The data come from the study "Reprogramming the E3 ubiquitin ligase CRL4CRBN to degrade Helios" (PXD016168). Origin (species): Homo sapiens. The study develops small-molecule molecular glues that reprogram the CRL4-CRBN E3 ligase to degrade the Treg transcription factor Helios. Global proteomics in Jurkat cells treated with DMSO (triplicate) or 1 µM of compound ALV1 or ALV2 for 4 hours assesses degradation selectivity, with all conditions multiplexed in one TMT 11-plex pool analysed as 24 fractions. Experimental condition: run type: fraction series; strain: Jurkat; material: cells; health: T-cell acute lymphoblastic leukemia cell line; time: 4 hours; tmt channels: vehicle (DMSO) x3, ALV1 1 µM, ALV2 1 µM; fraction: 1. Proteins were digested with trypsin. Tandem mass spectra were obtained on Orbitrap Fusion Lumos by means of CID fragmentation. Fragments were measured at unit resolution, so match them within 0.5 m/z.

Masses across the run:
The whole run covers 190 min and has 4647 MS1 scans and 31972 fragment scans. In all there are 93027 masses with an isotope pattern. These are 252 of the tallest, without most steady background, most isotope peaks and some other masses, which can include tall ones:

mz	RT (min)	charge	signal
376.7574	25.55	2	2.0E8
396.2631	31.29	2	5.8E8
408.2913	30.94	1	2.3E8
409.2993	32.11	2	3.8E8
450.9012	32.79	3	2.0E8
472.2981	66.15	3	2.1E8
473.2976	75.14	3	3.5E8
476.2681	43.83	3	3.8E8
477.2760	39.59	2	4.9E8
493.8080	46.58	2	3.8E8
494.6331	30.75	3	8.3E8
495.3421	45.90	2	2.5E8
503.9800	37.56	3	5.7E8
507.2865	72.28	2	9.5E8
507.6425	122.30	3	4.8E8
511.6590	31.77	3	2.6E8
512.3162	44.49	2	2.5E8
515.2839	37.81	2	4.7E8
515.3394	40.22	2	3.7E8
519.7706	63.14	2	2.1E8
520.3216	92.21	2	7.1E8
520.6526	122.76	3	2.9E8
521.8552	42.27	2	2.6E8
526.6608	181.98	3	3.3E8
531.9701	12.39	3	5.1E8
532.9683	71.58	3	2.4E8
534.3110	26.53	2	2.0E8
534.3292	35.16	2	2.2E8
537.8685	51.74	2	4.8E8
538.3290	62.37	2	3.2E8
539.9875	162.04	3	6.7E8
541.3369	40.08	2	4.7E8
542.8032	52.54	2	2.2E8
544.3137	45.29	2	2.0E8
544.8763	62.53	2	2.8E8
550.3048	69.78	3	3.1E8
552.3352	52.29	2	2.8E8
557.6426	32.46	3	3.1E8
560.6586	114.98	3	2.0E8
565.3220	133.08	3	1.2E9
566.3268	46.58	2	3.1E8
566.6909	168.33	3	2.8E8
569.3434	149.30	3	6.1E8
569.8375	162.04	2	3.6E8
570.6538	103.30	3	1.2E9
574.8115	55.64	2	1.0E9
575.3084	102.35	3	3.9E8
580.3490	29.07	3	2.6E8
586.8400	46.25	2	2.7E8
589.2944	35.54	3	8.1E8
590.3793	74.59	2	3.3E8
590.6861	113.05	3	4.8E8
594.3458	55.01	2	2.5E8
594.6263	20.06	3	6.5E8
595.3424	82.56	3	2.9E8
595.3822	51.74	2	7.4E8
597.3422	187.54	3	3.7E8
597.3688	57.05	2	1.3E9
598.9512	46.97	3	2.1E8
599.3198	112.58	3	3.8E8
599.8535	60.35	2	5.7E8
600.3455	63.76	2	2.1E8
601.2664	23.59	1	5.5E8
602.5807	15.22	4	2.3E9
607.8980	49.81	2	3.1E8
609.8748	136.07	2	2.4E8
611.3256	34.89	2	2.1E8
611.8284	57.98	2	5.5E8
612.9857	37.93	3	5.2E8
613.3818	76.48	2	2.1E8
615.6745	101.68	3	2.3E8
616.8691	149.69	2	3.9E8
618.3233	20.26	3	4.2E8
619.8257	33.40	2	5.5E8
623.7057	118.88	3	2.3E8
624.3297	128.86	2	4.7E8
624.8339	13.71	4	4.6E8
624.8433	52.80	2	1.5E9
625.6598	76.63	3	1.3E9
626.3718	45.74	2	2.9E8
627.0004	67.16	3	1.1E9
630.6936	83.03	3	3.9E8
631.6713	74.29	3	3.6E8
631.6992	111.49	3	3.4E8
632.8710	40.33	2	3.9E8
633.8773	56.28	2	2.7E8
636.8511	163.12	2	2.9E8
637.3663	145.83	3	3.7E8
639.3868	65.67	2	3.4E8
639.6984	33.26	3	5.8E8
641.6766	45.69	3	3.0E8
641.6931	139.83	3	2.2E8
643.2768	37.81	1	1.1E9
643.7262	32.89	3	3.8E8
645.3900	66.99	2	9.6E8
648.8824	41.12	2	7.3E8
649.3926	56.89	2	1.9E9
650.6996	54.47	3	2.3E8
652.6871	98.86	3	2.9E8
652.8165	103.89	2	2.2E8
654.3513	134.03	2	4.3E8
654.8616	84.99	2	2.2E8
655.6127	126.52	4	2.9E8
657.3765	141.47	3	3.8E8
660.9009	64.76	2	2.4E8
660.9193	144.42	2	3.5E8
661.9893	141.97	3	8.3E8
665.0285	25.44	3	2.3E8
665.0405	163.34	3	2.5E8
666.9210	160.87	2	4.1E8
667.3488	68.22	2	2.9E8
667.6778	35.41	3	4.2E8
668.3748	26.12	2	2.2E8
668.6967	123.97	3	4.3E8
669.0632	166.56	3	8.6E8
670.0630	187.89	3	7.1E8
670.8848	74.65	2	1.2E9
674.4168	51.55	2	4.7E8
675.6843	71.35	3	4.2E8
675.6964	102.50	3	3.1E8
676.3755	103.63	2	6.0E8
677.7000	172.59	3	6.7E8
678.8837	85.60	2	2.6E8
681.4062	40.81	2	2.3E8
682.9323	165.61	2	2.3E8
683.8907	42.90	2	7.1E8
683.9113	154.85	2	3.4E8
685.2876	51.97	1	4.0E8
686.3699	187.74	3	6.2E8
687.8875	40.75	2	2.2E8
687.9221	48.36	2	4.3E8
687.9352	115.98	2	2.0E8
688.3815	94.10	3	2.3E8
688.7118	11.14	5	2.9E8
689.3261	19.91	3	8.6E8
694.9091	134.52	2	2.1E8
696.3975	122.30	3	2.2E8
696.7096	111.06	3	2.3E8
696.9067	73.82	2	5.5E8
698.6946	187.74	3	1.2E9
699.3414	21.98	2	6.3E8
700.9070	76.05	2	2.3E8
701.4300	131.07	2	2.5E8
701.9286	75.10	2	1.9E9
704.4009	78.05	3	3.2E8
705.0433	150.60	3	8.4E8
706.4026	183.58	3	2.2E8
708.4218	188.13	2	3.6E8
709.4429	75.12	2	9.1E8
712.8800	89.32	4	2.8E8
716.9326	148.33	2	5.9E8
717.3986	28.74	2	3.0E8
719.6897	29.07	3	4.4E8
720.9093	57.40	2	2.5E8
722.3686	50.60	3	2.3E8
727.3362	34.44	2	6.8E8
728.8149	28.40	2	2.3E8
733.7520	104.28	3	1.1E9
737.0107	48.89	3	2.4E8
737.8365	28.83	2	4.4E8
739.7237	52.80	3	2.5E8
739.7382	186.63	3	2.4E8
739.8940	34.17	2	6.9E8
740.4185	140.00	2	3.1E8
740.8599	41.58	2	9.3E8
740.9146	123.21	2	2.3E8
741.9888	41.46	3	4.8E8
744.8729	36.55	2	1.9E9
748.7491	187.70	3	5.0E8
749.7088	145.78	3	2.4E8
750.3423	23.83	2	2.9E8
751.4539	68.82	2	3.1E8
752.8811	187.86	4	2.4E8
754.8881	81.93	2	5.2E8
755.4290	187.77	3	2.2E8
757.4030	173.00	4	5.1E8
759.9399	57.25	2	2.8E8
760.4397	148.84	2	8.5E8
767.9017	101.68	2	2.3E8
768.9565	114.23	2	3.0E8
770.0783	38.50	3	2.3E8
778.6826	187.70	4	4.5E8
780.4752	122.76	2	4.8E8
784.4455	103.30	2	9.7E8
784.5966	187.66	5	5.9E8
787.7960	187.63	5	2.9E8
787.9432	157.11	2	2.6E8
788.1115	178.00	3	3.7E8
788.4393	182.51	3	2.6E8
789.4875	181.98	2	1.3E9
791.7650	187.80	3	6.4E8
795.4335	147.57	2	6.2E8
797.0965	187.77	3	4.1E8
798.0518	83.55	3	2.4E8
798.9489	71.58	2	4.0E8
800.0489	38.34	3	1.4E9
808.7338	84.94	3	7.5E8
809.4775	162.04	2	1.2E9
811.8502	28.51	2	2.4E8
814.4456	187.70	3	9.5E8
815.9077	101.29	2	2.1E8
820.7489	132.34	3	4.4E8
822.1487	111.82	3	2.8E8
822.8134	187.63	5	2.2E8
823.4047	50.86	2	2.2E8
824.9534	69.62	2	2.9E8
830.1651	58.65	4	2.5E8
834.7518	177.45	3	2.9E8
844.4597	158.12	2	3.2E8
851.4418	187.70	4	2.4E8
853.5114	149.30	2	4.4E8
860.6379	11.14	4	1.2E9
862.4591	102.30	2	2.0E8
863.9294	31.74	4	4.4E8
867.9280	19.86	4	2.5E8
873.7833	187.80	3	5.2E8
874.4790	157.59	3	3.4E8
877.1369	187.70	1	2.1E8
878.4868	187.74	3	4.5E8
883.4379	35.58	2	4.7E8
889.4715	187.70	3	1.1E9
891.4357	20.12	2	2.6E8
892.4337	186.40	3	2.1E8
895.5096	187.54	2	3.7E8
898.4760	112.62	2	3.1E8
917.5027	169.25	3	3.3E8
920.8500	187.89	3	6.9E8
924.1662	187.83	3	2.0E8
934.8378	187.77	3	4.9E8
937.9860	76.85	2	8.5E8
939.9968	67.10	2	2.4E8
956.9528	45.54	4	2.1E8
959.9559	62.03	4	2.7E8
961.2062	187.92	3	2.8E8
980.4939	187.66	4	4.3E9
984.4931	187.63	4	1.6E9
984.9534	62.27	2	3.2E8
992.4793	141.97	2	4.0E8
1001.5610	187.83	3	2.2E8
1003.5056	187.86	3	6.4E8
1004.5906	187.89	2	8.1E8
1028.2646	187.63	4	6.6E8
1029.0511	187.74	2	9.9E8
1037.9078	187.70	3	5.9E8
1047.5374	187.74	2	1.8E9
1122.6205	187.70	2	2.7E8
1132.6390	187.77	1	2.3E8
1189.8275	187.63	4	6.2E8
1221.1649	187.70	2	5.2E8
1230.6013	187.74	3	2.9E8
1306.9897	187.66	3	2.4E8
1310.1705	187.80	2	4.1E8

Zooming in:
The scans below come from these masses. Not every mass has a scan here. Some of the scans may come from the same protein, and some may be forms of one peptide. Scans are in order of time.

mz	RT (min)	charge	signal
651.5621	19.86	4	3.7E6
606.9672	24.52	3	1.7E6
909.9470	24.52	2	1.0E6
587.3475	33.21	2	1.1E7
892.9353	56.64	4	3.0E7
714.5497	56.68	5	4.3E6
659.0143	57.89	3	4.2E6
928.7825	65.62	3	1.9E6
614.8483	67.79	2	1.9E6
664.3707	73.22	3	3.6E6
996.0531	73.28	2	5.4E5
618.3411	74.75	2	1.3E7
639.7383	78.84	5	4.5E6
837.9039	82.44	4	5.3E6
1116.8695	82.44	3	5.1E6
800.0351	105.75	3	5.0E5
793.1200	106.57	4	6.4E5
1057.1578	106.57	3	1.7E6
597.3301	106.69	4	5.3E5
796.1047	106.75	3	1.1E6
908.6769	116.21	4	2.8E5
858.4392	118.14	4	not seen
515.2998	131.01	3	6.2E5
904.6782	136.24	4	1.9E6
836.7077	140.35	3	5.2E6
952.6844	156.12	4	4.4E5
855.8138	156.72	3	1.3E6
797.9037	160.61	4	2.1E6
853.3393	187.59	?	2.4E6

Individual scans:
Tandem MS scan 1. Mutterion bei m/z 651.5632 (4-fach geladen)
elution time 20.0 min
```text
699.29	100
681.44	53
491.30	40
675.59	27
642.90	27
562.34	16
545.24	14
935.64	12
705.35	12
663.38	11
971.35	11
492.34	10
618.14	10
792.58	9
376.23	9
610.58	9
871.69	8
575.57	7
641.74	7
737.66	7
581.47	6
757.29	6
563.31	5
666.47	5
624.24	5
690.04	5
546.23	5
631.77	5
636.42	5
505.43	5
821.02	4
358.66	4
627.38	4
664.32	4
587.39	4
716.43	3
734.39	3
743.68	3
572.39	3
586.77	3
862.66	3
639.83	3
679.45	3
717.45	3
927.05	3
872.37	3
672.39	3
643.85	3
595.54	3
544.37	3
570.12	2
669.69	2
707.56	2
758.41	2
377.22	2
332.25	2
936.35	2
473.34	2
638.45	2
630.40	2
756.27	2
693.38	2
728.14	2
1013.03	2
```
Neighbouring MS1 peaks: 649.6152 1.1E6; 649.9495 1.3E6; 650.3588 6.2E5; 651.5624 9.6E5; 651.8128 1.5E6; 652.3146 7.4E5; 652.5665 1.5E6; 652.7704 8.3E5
Peak annotations: 376.23 y1, 491.30 y2, 562.34 y3, 663.38 y4, 734.39 y5, 545.24 b3, 757.29 b5, 872.37 b6, 699.29 b10 2+, 792.58 b12 2+, 935.64 b15 2+, 971.35 b16 2+, 610.58 y15-H2O 3+ or y15-NH3 3+, 377.22 y1 M+1, 492.34 y2 M+1, 546.23 b3 M+1, 563.31 y3 M+1, 664.32 y4 M+1, 758.41 b5 M+1
Putative IDs:
  (tmt)-EADPDDHYQPGEGTQATADK(tmt) - 0.99

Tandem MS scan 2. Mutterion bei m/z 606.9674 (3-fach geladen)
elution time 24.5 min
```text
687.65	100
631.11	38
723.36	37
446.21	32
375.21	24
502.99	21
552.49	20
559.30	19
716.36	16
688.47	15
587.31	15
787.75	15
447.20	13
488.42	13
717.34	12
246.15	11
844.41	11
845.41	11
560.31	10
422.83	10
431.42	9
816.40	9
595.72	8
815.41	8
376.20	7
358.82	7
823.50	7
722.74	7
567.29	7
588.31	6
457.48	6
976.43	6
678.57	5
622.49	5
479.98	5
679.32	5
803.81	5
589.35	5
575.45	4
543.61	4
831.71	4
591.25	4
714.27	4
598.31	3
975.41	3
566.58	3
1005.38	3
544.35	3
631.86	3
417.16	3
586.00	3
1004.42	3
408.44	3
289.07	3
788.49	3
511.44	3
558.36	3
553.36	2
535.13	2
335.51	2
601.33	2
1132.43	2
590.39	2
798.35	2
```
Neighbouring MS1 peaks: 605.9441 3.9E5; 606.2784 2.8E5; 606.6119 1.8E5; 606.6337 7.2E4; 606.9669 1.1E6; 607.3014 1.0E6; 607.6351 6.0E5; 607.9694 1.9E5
Peak annotations: 246.15 y2, 375.21 y3, 446.21 y4, 559.30 y5, 815.41 y7, 408.44 y7 2+, 975.41 y8, 488.42 y8 2+, 552.49 y9 2+, 587.31 b3, 716.36 b4, 844.41 b5, 422.83 b5 2+, 1004.42 b6, 502.99 b6 2+, 1132.43 b7, 631.11 b8 2+, 687.65 b9 2+, 787.75 b11 2+, 816.40 a5, 376.20 y3 M+1, 447.20 y4 M+1, 588.31 b3 M+1
Putative IDs:
  (tmt)-EEVEQC(cam)QQLAEAR - 0.99

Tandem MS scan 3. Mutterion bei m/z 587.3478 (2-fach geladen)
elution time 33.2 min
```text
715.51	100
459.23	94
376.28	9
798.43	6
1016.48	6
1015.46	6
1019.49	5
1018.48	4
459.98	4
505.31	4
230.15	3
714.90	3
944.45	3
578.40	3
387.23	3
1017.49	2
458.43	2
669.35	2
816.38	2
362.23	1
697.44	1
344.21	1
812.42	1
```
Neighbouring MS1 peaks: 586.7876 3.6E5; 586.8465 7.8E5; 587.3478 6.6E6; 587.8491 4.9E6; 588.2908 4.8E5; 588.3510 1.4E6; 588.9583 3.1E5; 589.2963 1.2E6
Peak annotations: 376.28 y1, 505.31 y2, 715.51 y4, 344.21 b2, 459.23 b3, 669.35 b5, 798.43 b6, 697.44 y4-H2O, 812.42 y5-H2O, 578.40 prec-H2O 2+
Putative IDs:
  (tmt)-GGDPLEK(tmt) - 0.99

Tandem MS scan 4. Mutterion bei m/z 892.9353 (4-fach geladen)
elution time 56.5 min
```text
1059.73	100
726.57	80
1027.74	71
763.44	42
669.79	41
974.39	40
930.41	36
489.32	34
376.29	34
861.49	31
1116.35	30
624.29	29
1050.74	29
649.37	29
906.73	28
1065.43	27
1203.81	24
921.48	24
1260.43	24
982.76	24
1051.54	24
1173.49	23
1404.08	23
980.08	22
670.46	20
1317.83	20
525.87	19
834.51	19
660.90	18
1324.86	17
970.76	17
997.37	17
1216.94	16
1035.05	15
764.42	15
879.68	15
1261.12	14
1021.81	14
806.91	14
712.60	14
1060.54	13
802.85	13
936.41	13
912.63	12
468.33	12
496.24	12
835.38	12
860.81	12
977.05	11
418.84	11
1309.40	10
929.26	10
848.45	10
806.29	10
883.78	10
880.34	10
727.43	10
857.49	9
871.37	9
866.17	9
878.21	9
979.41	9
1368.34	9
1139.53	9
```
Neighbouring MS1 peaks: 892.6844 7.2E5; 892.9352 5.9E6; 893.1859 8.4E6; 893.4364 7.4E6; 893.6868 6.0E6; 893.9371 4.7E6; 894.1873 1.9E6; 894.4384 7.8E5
Peak annotations: 376.29 y1, 489.32 y2, 649.37 y3, 763.44 y4, 834.51 y5, 921.48 y6, 879.68 y13 2+, 929.26 y14 2+, 979.41 y15 2+, 1059.73 y16 2+, 1116.35 y17 2+, 1317.83 y21 2+, 982.76 y24 3+, 496.24 b2, 624.29 b3, 418.84 b5 2+, 525.87 b7 2+, 669.79 b10 2+, 726.57 b11 2+, 1139.53 b18 2+, 1203.81 b19 2+, 1324.86 b21 2+, 1368.34 b22 2+, 974.39 b24 3+, 1027.74 b25 3+, 468.33 b6 2+ or a2, 970.76 b15 2+ or y15-H2O 2+, 1260.43 y20 2+ or b20 2+, 764.42 y4 M+1, 835.38 y5 M+1
Putative IDs:
  (tmt)-EHQPDVDSSNIC(cam)TVQTHVENQSANC(cam)LK(tmt) - 0.99

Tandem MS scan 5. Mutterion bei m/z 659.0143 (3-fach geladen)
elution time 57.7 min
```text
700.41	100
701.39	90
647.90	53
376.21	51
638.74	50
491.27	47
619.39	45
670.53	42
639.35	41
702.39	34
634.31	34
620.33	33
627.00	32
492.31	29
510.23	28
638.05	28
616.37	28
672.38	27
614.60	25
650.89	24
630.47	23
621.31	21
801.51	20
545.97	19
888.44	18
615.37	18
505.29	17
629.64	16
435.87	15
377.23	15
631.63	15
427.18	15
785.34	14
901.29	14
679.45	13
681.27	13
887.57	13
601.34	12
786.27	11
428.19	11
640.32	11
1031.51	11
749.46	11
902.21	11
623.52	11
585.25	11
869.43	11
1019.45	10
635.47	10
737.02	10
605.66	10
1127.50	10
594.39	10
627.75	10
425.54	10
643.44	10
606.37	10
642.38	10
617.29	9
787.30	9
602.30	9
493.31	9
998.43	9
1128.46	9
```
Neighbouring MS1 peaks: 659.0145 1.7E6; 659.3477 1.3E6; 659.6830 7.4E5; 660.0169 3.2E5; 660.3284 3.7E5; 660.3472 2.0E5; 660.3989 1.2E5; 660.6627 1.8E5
Peak annotations: 376.21 y1, 491.27 y2, 619.39 y3, 638.74 y9 2+, 601.34 b3, 700.41 b4, 614.60 b9 2+, 377.23 y1 M+1
Putative IDs:
  (tmt)-EELVPAEETEQDK(tmt) - 0.99

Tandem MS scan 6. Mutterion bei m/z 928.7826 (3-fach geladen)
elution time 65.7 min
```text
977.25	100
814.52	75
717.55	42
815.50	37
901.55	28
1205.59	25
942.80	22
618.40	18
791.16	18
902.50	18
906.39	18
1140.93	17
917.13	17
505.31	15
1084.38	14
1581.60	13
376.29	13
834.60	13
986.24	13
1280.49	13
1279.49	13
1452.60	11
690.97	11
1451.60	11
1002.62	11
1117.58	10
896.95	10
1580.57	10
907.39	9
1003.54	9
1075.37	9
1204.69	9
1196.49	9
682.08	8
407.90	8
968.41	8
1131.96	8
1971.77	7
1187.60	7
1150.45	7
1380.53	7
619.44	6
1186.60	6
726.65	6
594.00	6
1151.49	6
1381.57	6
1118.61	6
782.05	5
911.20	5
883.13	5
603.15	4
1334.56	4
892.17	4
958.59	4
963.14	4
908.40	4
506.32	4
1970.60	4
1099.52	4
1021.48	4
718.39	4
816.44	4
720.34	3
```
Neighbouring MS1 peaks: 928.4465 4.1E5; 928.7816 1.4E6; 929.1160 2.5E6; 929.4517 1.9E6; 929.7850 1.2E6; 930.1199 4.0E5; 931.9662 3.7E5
Peak annotations: 376.29 y1, 505.31 y2, 618.40 y3, 717.55 y4, 814.52 y5, 407.90 y5 2+, 901.55 y6, 1002.62 y7, 1117.58 y8, 1204.69 y9, 720.34 b5, 906.39 b7, 1021.48 b8, 1150.45 b9, 1279.49 b10, 1380.53 b11, 690.97 b11 2+, 1451.60 b12, 1580.57 b13, 791.16 b13 2+, 834.60 b14 2+, 942.80 b16 2+, 986.24 b17 2+, 1084.38 b19 2+, 1140.93 b20 2+, 1099.52 y8-H2O, 1186.60 y9-H2O, 1187.60 y9-NH3, 682.08 b11-H2O 2+, 782.05 b13-H2O 2+, 977.25 b17-H2O 2+, 1196.49 b21-H2O 2+ or b21-NH3 2+, 506.32 y2 M+1, 619.44 y3 M+1, 718.39 y4 M+1, 815.50 y5 M+1, 902.50 y6 M+1, 907.39 b7 M+1, 1118.61 y8 M+1, 1151.49 b9 M+1, 1280.49 b10 M+1, 1381.57 b11 M+1, 1452.60 b12 M+1
Putative IDs:
  (tmt)-SSSNDSVDEETAESDTSPVLEK(tmt) - 0.99

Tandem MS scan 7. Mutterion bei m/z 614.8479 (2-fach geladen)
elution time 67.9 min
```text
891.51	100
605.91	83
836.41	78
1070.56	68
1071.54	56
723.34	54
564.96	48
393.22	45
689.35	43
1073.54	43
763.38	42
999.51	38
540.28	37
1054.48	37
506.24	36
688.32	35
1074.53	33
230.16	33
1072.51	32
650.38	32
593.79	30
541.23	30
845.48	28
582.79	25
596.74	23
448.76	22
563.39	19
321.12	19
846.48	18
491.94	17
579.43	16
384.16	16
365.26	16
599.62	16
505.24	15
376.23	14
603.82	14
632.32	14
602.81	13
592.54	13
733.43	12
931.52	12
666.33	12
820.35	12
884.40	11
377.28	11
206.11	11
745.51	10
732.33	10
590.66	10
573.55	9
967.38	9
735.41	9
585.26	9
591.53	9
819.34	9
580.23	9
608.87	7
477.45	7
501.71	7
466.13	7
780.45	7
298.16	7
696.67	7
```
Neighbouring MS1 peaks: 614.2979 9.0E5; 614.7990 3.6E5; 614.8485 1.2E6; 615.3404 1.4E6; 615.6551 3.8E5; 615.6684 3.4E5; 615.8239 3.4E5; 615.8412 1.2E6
Peak annotations: 466.13 y3, 579.43 y4, 666.33 y5, 723.34 y6, 836.41 y7, 393.22 b1, 506.24 b2, 563.39 b3, 650.38 b4, 763.38 b5, 891.51 b6, 1054.48 b7, 321.12 y2-NH3, 632.32 b4-H2O, 365.26 a1, 735.41 a5, 605.91 prec-H2O 2+
Putative IDs:
  (tmt)-YLGSLQYR - 0.99

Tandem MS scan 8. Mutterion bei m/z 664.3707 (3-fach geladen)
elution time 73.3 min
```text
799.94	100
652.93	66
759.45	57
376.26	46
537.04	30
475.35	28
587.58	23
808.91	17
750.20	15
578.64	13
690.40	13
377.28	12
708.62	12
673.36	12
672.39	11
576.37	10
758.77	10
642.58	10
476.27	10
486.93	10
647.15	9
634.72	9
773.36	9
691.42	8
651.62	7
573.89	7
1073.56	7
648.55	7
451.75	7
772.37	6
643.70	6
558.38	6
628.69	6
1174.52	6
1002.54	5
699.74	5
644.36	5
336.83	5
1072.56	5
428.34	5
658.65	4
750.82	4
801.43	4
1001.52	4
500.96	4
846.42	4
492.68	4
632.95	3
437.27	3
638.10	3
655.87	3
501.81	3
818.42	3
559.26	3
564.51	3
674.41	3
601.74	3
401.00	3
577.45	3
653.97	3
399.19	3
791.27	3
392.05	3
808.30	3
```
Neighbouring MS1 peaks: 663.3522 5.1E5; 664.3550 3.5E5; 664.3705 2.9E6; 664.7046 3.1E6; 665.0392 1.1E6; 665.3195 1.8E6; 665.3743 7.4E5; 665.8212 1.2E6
Peak annotations: 376.26 y1, 475.35 y2, 576.37 y3, 690.40 y4, 818.42 y5, 673.36 b3, 772.37 b4, 1001.52 b6, 1072.56 b7, 537.04 b7 2+, 587.58 b8 2+, 708.62 b10 2+, 758.77 b11 2+, 558.38 y3-H2O, 672.39 y4-H2O, 801.43 y5-NH3, 486.93 y7-H2O 2+, 642.58 b9-H2O 2+, 377.28 y1 M+1, 476.27 y2 M+1, 577.45 y3 M+1, 674.41 b3 M+1
Putative IDs:
  (tmt)-QWEVTQATQNTVK(tmt) - 0.99

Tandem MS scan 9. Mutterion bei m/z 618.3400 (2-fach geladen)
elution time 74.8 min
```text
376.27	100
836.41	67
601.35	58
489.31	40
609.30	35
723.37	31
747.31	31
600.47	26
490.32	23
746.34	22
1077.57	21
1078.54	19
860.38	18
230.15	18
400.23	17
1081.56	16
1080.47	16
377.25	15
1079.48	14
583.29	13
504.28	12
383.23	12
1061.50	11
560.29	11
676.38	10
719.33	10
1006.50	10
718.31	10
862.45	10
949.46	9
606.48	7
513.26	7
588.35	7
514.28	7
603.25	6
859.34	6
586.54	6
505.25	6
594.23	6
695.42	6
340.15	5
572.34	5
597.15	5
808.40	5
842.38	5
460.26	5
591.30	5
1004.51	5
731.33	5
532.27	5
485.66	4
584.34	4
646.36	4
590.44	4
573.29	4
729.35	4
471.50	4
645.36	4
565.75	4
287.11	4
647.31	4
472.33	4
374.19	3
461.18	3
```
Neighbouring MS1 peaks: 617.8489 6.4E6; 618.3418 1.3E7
Peak annotations: 400.23 y4, 513.26 y5, 676.38 y6, 862.45 y7, 949.46 y8, 287.11 b1, 374.19 b2, 560.29 b3, 723.37 b4, 836.41 b5, 1004.51 b7, 1061.50 b8, 383.23 y4-NH3, 532.27 a3, 695.42 a4, 808.40 a5, 609.30 prec-H2O 2+
Putative IDs:
  (tmt)-GSWYLPAGR - 0.99

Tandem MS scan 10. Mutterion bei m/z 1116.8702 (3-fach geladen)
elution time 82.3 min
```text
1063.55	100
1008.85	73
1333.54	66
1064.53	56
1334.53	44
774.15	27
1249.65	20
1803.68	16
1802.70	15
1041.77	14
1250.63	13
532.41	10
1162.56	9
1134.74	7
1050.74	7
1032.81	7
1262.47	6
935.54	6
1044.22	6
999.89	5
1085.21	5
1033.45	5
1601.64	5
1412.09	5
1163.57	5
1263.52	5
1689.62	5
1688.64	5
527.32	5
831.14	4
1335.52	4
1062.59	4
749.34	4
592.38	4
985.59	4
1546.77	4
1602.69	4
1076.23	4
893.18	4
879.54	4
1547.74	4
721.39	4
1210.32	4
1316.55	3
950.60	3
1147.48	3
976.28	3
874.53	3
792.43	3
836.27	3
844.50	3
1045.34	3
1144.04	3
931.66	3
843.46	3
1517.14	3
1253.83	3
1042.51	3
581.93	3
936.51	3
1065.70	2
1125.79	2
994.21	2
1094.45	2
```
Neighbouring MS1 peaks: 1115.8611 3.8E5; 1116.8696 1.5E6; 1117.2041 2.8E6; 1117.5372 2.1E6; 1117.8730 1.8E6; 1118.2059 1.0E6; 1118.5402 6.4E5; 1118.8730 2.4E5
Peak annotations: 592.38 y3, 721.39 y4, 879.54 y6, 1063.55 y8, 532.41 y8 2+, 1162.56 y9, 581.93 y9 2+, 1249.65 y10, 1546.77 y13, 774.15 y13 2+, 874.53 y15 2+, 931.66 y16 2+, 1008.85 y18 2+, 1044.22 y19 2+, 527.32 b3, 843.46 b6, 1147.48 b9, 1262.47 b10, 1333.54 b11, 1601.64 b14, 1688.64 b15, 1802.70 b16, 1316.55 b11-NH3, 1041.77 b19-H2O 2+, 1064.53 y8 M+1, 1163.57 y9 M+1, 1250.63 y10 M+1, 1263.52 b10 M+1, 1334.53 b11 M+1, 1547.74 y13 M+1, 1602.69 b14 M+1, 1689.62 b15 M+1, 1803.68 b16 M+1
Putative IDs:
  (tmt)-SPISDNSGC(cam)DAPGNSNPSLSVPSSAESEK(tmt) - 0.99

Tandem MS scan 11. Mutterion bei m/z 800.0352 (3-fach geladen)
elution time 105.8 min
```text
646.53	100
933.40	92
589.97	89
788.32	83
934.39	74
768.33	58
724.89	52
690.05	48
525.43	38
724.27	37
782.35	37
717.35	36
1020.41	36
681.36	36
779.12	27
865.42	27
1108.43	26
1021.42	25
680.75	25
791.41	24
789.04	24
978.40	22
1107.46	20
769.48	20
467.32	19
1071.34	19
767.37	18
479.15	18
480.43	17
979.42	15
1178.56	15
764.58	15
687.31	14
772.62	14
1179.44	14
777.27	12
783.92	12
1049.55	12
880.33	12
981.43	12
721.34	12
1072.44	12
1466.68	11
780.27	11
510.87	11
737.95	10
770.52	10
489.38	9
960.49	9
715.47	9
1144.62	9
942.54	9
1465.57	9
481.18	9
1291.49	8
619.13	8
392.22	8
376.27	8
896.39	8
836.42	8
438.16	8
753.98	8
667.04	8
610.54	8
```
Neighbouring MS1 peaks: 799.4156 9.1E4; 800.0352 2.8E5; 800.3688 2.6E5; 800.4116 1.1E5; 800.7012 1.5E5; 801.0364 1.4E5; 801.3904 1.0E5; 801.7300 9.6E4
Peak annotations: 392.22 y3, 479.15 y4, 721.34 y6, 836.42 y7, 933.40 y8, 467.32 y8 2+, 1020.41 y9, 510.87 y9 2+, 1107.46 y10, 610.54 y11 2+, 978.40 b6, 1049.55 b7, 525.43 b7 2+, 1178.56 b8, 589.97 b8 2+, 1291.49 b9, 646.53 b9 2+, 690.05 b10 2+, 1465.57 b11, 782.35 b12 2+, 896.39 b14 2+, 724.27 b11-H2O 2+, 960.49 b15 2+ or b6-H2O, 979.42 b6 M+1, 1021.42 y9 M+1, 1179.44 b8 M+1
Putative IDs:
  (tmt)-LC(cam)EC(cam)SVAELSSPDLESGC(cam)R - 0.99

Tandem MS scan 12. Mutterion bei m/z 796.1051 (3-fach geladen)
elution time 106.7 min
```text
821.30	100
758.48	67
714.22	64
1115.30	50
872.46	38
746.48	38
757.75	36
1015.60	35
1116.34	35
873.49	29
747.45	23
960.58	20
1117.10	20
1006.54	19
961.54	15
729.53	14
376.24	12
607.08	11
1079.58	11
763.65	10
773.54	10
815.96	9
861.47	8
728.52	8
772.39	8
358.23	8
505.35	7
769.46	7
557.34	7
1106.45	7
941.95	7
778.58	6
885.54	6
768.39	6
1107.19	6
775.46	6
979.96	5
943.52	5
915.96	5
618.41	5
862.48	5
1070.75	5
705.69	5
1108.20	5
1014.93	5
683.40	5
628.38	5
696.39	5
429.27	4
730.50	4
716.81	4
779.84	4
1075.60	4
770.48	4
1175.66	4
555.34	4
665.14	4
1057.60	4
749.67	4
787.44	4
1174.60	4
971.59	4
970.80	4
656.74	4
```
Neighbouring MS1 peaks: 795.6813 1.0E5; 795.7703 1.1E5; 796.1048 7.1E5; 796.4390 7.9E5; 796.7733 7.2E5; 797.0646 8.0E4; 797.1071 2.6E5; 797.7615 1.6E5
Peak annotations: 376.24 y1, 505.35 y2, 618.41 y3, 746.48 y4, 861.47 y5, 960.58 y6, 1075.60 y7, 1174.60 y8, 757.75 y11 2+, 358.23 b1, 429.27 b2, 557.34 b3, 628.38 b4, 872.46 b6, 607.08 b9 2+, 714.22 b11 2+, 763.65 b12 2+, 821.30 b13 2+, 728.52 y4-H2O, 1057.60 y7-H2O, 729.53 y4-NH3 or a5, 747.45 y4 M+1, 862.48 y5 M+1, 961.54 y6 M+1
Putative IDs:
  (tmt)-QAQAEDALRVDVDQLEK(tmt) - 0.99

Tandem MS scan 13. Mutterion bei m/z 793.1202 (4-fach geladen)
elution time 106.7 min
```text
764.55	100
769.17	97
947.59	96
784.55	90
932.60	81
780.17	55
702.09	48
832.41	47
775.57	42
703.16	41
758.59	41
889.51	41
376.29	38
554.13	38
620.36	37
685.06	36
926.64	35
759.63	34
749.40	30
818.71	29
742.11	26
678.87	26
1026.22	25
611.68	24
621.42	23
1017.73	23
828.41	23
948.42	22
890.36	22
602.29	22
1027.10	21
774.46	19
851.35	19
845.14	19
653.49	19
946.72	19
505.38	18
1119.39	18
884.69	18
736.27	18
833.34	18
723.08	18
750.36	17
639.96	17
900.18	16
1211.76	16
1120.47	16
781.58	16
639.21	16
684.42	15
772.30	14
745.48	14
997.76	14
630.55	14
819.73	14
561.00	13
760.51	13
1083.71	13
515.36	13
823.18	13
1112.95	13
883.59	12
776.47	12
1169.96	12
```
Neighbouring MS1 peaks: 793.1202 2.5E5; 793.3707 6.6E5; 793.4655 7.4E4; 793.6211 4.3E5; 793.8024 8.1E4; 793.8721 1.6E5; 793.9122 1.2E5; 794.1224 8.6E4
Peak annotations: 376.29 y1, 505.38 y2, 620.36 y3, 749.40 y4, 554.13 y5 2+, 702.09 y7 2+, 758.59 y8 2+, 889.51 y10 2+, 997.76 y12 2+, 1026.22 y13 2+, 1083.71 y14 2+, 780.17 y16 3+, 515.36 b3, 832.41 b6, 639.21 b11 2+, 884.69 b15 2+, 745.48 b13-H2O 2+, 602.29 b4 or y3-H2O, 750.36 y4 M+1, 833.34 b6 M+1
Putative IDs:
  (tmt)-DLGSTEDGDGTDDFLT(ph)DK(tmt)EDEK(tmt) - 0.95

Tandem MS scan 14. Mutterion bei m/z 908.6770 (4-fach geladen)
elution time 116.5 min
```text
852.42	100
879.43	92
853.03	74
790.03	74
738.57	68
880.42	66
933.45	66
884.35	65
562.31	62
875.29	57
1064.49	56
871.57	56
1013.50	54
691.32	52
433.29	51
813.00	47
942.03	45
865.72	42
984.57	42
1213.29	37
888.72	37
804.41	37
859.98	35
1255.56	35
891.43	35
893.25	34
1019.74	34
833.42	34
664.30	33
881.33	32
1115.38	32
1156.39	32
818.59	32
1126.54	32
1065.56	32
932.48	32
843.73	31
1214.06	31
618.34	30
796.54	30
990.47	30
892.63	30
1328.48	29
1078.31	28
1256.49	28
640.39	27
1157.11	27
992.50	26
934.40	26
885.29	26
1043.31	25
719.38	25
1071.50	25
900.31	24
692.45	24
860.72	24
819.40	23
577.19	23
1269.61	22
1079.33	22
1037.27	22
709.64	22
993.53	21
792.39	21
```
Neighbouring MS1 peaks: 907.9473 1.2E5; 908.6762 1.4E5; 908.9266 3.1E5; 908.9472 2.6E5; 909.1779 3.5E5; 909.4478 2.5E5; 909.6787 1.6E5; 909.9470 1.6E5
Peak annotations: 664.30 y6, 792.39 y7, 879.43 y8, 992.50 y9, 933.45 y16 2+, 1019.74 y18 2+, 1156.39 y21 2+, 1213.29 y22 2+, 833.42 b6, 932.48 b7, 884.35 b15 2+, 1078.31 b18 2+, 719.38 b18 3+, 1126.54 b19 2+, 790.03 b20 3+, 562.31 a3, 577.19 y5 or y15 3+, 880.42 y8 M+1
Putative IDs:
  (tmt)-M(ox)NVAGDVFQNGESATHHNPDSWISQSASFPR - 0.99

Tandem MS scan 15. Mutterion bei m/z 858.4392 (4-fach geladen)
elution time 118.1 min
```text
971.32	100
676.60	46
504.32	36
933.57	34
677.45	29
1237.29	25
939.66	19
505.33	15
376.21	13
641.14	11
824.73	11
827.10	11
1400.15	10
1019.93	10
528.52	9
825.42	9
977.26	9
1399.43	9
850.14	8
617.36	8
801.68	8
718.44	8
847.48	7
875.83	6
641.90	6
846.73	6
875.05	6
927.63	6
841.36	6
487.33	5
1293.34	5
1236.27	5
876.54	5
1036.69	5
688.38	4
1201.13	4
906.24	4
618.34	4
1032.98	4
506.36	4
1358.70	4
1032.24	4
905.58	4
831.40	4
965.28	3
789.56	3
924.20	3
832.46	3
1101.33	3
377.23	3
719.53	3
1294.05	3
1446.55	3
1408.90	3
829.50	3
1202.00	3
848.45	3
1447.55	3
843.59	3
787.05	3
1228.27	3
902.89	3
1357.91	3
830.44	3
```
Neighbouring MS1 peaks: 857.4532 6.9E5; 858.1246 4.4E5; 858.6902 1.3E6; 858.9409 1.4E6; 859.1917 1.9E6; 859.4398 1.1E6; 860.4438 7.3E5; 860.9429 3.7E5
Peak annotations: 376.21 y1, 504.32 y2, 617.36 y3, 718.44 y4, 847.48 y5, 528.52 b7 2+, 641.14 b9 2+, 676.60 b10 2+, 875.05 b14 2+, 1236.27 b22 2+, 487.33 y2-NH3, 829.50 y5-H2O, 377.23 y1 M+1, 505.33 y2 M+1, 618.34 y3 M+1, 719.53 y4 M+1, 848.45 y5 M+1
Putative IDs:
  (tmt)-IAHENTC(cam)PQAPQDGPPGAEEAALETLQK(tmt) - 0.90

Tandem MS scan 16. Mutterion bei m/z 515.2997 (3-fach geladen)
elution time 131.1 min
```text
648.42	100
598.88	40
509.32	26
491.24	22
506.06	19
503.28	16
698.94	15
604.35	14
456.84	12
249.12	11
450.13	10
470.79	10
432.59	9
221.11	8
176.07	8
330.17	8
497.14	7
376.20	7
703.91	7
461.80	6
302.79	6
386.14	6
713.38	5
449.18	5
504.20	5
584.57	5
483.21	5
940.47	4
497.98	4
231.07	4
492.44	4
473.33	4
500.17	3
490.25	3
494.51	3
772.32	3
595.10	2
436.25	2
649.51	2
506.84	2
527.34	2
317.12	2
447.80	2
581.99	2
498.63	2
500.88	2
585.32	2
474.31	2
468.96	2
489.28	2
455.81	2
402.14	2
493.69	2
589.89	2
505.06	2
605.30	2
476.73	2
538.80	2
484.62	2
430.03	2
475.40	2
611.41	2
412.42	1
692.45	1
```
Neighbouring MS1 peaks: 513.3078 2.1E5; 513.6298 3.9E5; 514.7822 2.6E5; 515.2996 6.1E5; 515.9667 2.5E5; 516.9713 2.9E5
Peak annotations: 376.20 y1, 491.24 y2, 604.35 y3, 449.18 y6 2+, 506.06 y7 2+, 598.88 y8 2+, 648.42 y9 2+, 432.59 y9 3+, 698.94 y10 2+, 249.12 b2, 940.47 b8, 470.79 b8 2+, 527.34 b9 2+, 473.33 y2-H2O, 231.07 b2-H2O, 330.17 b3-H2O, 221.11 a2, 509.32 prec-H2O 3+, 605.30 y3 M+1
Putative IDs:
  FTVWLHGVLDK(tmt) - 0.99

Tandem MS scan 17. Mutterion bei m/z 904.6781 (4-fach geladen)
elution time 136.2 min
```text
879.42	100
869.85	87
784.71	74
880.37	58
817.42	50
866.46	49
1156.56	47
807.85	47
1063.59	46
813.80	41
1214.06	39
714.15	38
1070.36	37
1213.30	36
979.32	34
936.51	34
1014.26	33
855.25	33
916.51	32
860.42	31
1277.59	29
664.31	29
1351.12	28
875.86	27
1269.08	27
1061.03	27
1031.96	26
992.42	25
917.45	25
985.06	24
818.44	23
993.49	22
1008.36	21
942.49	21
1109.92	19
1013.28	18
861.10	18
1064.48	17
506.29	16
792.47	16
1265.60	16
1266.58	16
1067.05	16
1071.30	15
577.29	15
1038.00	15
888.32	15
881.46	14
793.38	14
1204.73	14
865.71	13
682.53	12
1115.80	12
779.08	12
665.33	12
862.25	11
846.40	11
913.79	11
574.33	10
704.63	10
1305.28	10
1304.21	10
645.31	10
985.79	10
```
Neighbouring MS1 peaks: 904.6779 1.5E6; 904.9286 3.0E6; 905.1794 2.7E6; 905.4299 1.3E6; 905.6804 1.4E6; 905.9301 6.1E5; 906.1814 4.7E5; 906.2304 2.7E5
Compared with scan 14, the neutral mass is about 16.00 Da lighter. Recurring here: scan 14's y6, y7, y8, y9 and y22 2+. Moved by the same mass, divided by the ion's charge: scan 14's b6 to 817.42, b7 to 916.51, b18 2+ to 1070.36, b20 3+ to 784.71.
Peak annotations: 506.29 y4, 577.29 y5, 664.31 y6, 792.47 y7, 879.42 y8, 992.42 y9, 1265.60 y11, 1213.30 y22 2+, 574.33 b3, 645.31 b4, 817.42 b6, 916.51 b7, 1063.59 b8, 1013.28 b17 2+, 1070.36 b18 2+, 784.71 b20 3+, 665.33 y6 M+1, 818.44 b6 M+1, 880.37 y8 M+1, 1064.48 b8 M+1, 1266.58 y11 M+1
Putative IDs:
  (tmt)-MNVAGDVFQNGESATHHNPDSWISQSASFPR - 0.99

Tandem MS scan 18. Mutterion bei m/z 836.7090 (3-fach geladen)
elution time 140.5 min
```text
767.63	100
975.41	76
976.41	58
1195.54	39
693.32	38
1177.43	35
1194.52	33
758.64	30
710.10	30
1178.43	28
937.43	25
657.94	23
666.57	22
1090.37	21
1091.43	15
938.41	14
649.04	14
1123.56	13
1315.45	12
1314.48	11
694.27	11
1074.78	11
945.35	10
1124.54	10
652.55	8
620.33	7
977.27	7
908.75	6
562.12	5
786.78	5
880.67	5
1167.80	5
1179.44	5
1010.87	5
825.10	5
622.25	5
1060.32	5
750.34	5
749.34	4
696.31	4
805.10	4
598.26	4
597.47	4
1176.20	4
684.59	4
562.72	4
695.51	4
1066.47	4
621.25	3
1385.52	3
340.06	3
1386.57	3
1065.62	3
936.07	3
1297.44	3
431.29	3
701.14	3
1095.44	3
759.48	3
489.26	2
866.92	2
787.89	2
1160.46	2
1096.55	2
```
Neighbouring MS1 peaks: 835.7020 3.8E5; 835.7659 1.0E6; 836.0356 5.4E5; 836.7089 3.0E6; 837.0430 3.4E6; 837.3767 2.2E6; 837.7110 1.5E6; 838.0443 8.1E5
Peak annotations: 489.26 y3, 620.33 y4, 749.34 y5, 975.41 y7, 1090.37 y8, 1177.43 y9, 1314.48 y10, 657.94 y10 2+, 1385.52 y11, 622.25 b3, 937.43 b6, 1123.56 b7, 1194.52 b8, 666.57 b9 2+, 710.10 b10 2+, 767.63 b11 2+, 945.35 b14 2+, 1074.78 b16 2+, 1160.46 y9-NH3, 693.32 b4 or y11 2+, 621.25 y4 M+1, 938.41 b6 M+1, 976.41 y7 M+1, 1091.43 y8 M+1, 1124.54 b7 M+1, 1178.43 y9 M+1, 1386.57 y11 M+1
Putative IDs:
  (tmt)-C(cam)TMAPFWAHSDPEEMQWR - 0.99

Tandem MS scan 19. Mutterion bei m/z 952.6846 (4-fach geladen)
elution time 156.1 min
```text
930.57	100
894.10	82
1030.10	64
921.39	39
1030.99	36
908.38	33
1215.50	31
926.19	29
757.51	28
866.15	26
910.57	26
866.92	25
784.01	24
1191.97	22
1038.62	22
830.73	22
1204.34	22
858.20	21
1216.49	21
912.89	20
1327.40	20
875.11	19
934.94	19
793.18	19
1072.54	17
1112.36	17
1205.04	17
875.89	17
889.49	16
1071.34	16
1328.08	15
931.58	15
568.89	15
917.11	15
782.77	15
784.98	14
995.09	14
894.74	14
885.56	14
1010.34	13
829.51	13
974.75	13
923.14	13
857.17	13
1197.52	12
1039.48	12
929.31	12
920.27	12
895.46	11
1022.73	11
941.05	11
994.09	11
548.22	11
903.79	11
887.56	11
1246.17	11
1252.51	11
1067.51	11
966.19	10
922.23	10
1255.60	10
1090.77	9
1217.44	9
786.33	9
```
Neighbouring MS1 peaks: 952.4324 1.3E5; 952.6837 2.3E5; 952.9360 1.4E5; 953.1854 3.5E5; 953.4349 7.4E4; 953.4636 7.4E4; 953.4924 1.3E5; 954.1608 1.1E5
Peak annotations: no ion series assigned
Putative IDs: unidentified

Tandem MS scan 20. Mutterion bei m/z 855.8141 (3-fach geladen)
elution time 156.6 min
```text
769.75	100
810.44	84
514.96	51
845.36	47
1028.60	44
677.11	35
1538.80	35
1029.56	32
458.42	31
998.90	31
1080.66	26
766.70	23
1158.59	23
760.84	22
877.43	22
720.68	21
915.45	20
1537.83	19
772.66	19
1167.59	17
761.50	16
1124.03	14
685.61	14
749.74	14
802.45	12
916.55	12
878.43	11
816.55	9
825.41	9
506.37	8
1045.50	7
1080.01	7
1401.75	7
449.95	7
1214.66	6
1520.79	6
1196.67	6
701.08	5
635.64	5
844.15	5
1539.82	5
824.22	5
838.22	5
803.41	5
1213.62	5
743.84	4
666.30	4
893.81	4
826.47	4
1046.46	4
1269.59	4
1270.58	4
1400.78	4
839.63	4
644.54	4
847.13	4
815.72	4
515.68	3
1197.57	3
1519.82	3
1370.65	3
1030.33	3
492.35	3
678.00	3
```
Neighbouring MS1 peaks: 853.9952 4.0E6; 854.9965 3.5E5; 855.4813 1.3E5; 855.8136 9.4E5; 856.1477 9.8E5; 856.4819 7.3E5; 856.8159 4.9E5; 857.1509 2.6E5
Peak annotations: 877.43 y8, 1045.50 y10, 1213.62 y12, 685.61 y13 2+, 1537.83 y15, 769.75 y15 2+, 802.45 b6, 915.45 b7, 458.42 b7 2+, 1028.60 b8, 1196.67 b10, 677.11 b11 2+, 845.36 b15 2+, 998.90 b18 2+, 1080.01 b19 2+, 1124.03 b20 2+, 1167.59 b21 2+, 1519.82 y15-H2O, 1214.66 b22-H2O 2+, 514.96 b8 2+ or y10-NH3 2+, 1158.59 b21-NH3 2+ or b21-H2O 2+, 803.41 b6 M+1, 878.43 y8 M+1, 916.55 b7 M+1, 1029.56 b8 M+1, 1046.46 y10 M+1, 1197.57 b10 M+1
Putative IDs:
  (tmt)-VSSQGNLIPARPAPAPPLYSSLT - 0.99

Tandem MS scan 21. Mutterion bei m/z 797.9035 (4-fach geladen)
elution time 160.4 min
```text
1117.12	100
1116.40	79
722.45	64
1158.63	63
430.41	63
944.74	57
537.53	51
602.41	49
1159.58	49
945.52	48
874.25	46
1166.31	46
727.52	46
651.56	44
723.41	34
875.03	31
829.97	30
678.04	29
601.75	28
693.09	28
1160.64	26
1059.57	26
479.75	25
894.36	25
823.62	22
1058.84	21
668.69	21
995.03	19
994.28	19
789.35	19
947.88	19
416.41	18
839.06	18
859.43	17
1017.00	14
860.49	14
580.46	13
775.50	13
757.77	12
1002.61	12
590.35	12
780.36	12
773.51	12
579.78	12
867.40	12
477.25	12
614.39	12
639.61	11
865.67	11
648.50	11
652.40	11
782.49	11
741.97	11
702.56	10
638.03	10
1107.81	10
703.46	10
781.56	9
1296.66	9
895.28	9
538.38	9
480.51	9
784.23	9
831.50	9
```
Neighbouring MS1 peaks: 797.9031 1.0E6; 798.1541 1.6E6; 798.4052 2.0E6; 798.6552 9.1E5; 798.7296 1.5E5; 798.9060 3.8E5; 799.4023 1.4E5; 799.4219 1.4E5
Peak annotations: 477.25 y5, 590.35 y6, 831.50 y8, 1158.63 y11, 648.50 y12 2+, 757.77 y14 2+, 894.36 y16 2+, 944.74 y17 2+, 994.28 y18 2+, 1058.84 y19 2+, 1116.40 y20 2+, 859.43 b5, 430.41 b5 2+, 479.75 b6 2+, 537.53 b7 2+, 601.75 b8 2+, 651.56 b9 2+, 874.25 b13 2+, 416.41 y8 2+ or a2, 1159.58 y11 M+1
Putative IDs:
  (tmt)-TLYDHVDEVTC(cam)LAFHPTEQILASGSR - 0.99

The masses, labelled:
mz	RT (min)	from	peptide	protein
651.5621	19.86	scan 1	(tmt)-EADPDDHYQPGEGTQATADK(tmt)	ITPR1
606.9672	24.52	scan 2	(tmt)-EEVEQC(cam)QQLAEAR	FYCO1
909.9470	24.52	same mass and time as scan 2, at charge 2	(tmt)-EEVEQC(cam)QQLAEAR	FYCO1
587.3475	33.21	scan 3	(tmt)-GGDPLEK(tmt)	SCAF11
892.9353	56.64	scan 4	(tmt)-EHQPDVDSSNIC(cam)TVQTHVENQSANC(cam)LK(tmt)	SCAF11
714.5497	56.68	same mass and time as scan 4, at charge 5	(tmt)-EHQPDVDSSNIC(cam)TVQTHVENQSANC(cam)LK(tmt)	SCAF11
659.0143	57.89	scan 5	(tmt)-EELVPAEETEQDK(tmt)	ITPR1
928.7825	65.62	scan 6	(tmt)-SSSNDSVDEETAESDTSPVLEK(tmt)	SCAF11
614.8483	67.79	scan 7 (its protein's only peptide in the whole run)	(tmt)-YLGSLQYR	TRIM35 (rests on one peptide)
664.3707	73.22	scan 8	(tmt)-QWEVTQATQNTVK(tmt)	FYCO1
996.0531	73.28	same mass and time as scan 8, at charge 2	(tmt)-QWEVTQATQNTVK(tmt)	FYCO1
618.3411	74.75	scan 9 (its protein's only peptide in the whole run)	(tmt)-GSWYLPAGR	NUDT18 (rests on one peptide)
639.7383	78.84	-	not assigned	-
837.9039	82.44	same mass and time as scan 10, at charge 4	(tmt)-SPISDNSGC(cam)DAPGNSNPSLSVPSSAESEK(tmt)	SCAF11
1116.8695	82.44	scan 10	(tmt)-SPISDNSGC(cam)DAPGNSNPSLSVPSSAESEK(tmt)	SCAF11
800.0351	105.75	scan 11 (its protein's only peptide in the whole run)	(tmt)-LC(cam)EC(cam)SVAELSSPDLESGC(cam)R	ITGB7 (rests on one peptide)
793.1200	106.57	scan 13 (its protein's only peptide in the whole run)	(tmt)-DLGSTEDGDGTDDFLT(ph)DK(tmt)EDEK(tmt)	SURF2 (rests on one peptide)
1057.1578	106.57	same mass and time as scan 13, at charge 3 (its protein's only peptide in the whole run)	(tmt)-DLGSTEDGDGTDDFLT(ph)DK(tmt)EDEK(tmt)	SURF2 (rests on one peptide)
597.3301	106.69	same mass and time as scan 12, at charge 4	(tmt)-QAQAEDALRVDVDQLEK(tmt)	CENPX
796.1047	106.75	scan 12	(tmt)-QAQAEDALRVDVDQLEK(tmt)	CENPX
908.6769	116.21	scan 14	(tmt)-M(ox)NVAGDVFQNGESATHHNPDSWISQSASFPR	ZMYM2
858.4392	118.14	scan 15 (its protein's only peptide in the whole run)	(tmt)-IAHENTC(cam)PQAPQDGPPGAEEAALETLQK(tmt)	DHX34 (rests on one peptide)
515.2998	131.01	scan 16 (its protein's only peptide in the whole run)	FTVWLHGVLDK(tmt)	ZC3H14 (rests on one peptide)
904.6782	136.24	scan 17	(tmt)-MNVAGDVFQNGESATHHNPDSWISQSASFPR	ZMYM2
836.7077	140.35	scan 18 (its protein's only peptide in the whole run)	(tmt)-C(cam)TMAPFWAHSDPEEMQWR	PRMT7 (rests on one peptide)
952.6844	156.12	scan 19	not assigned	-
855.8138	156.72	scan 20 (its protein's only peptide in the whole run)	(tmt)-VSSQGNLIPARPAPAPPLYSSLT	ADAM9 (rests on one peptide)
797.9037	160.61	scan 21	(tmt)-TLYDHVDEVTC(cam)LAFHPTEQILASGSR	CSTF1
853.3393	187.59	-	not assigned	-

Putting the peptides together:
- Scans 1 and 5: 2 peptides of Inositol 1,4,5-trisphosphate-gated calcium channel ITPR1 (ITPR1, Q14643). These scans cover residues 1941-1960 and 2520-2532 of its 2758 residues.
- Scans 2 and 8: 2 peptides of FYVE and coiled-coil domain-containing protein 1 (FYCO1, Q9BQS8). These scans cover residues 301-313 and 714-726 of its 1478 residues.
- Scans 3, 4, 6 and 10: 4 peptides of Protein SCAF11 (SCAF11, Q99590). These scans cover residues 338-366, 400-448 and 519-525 of its 1463 residues.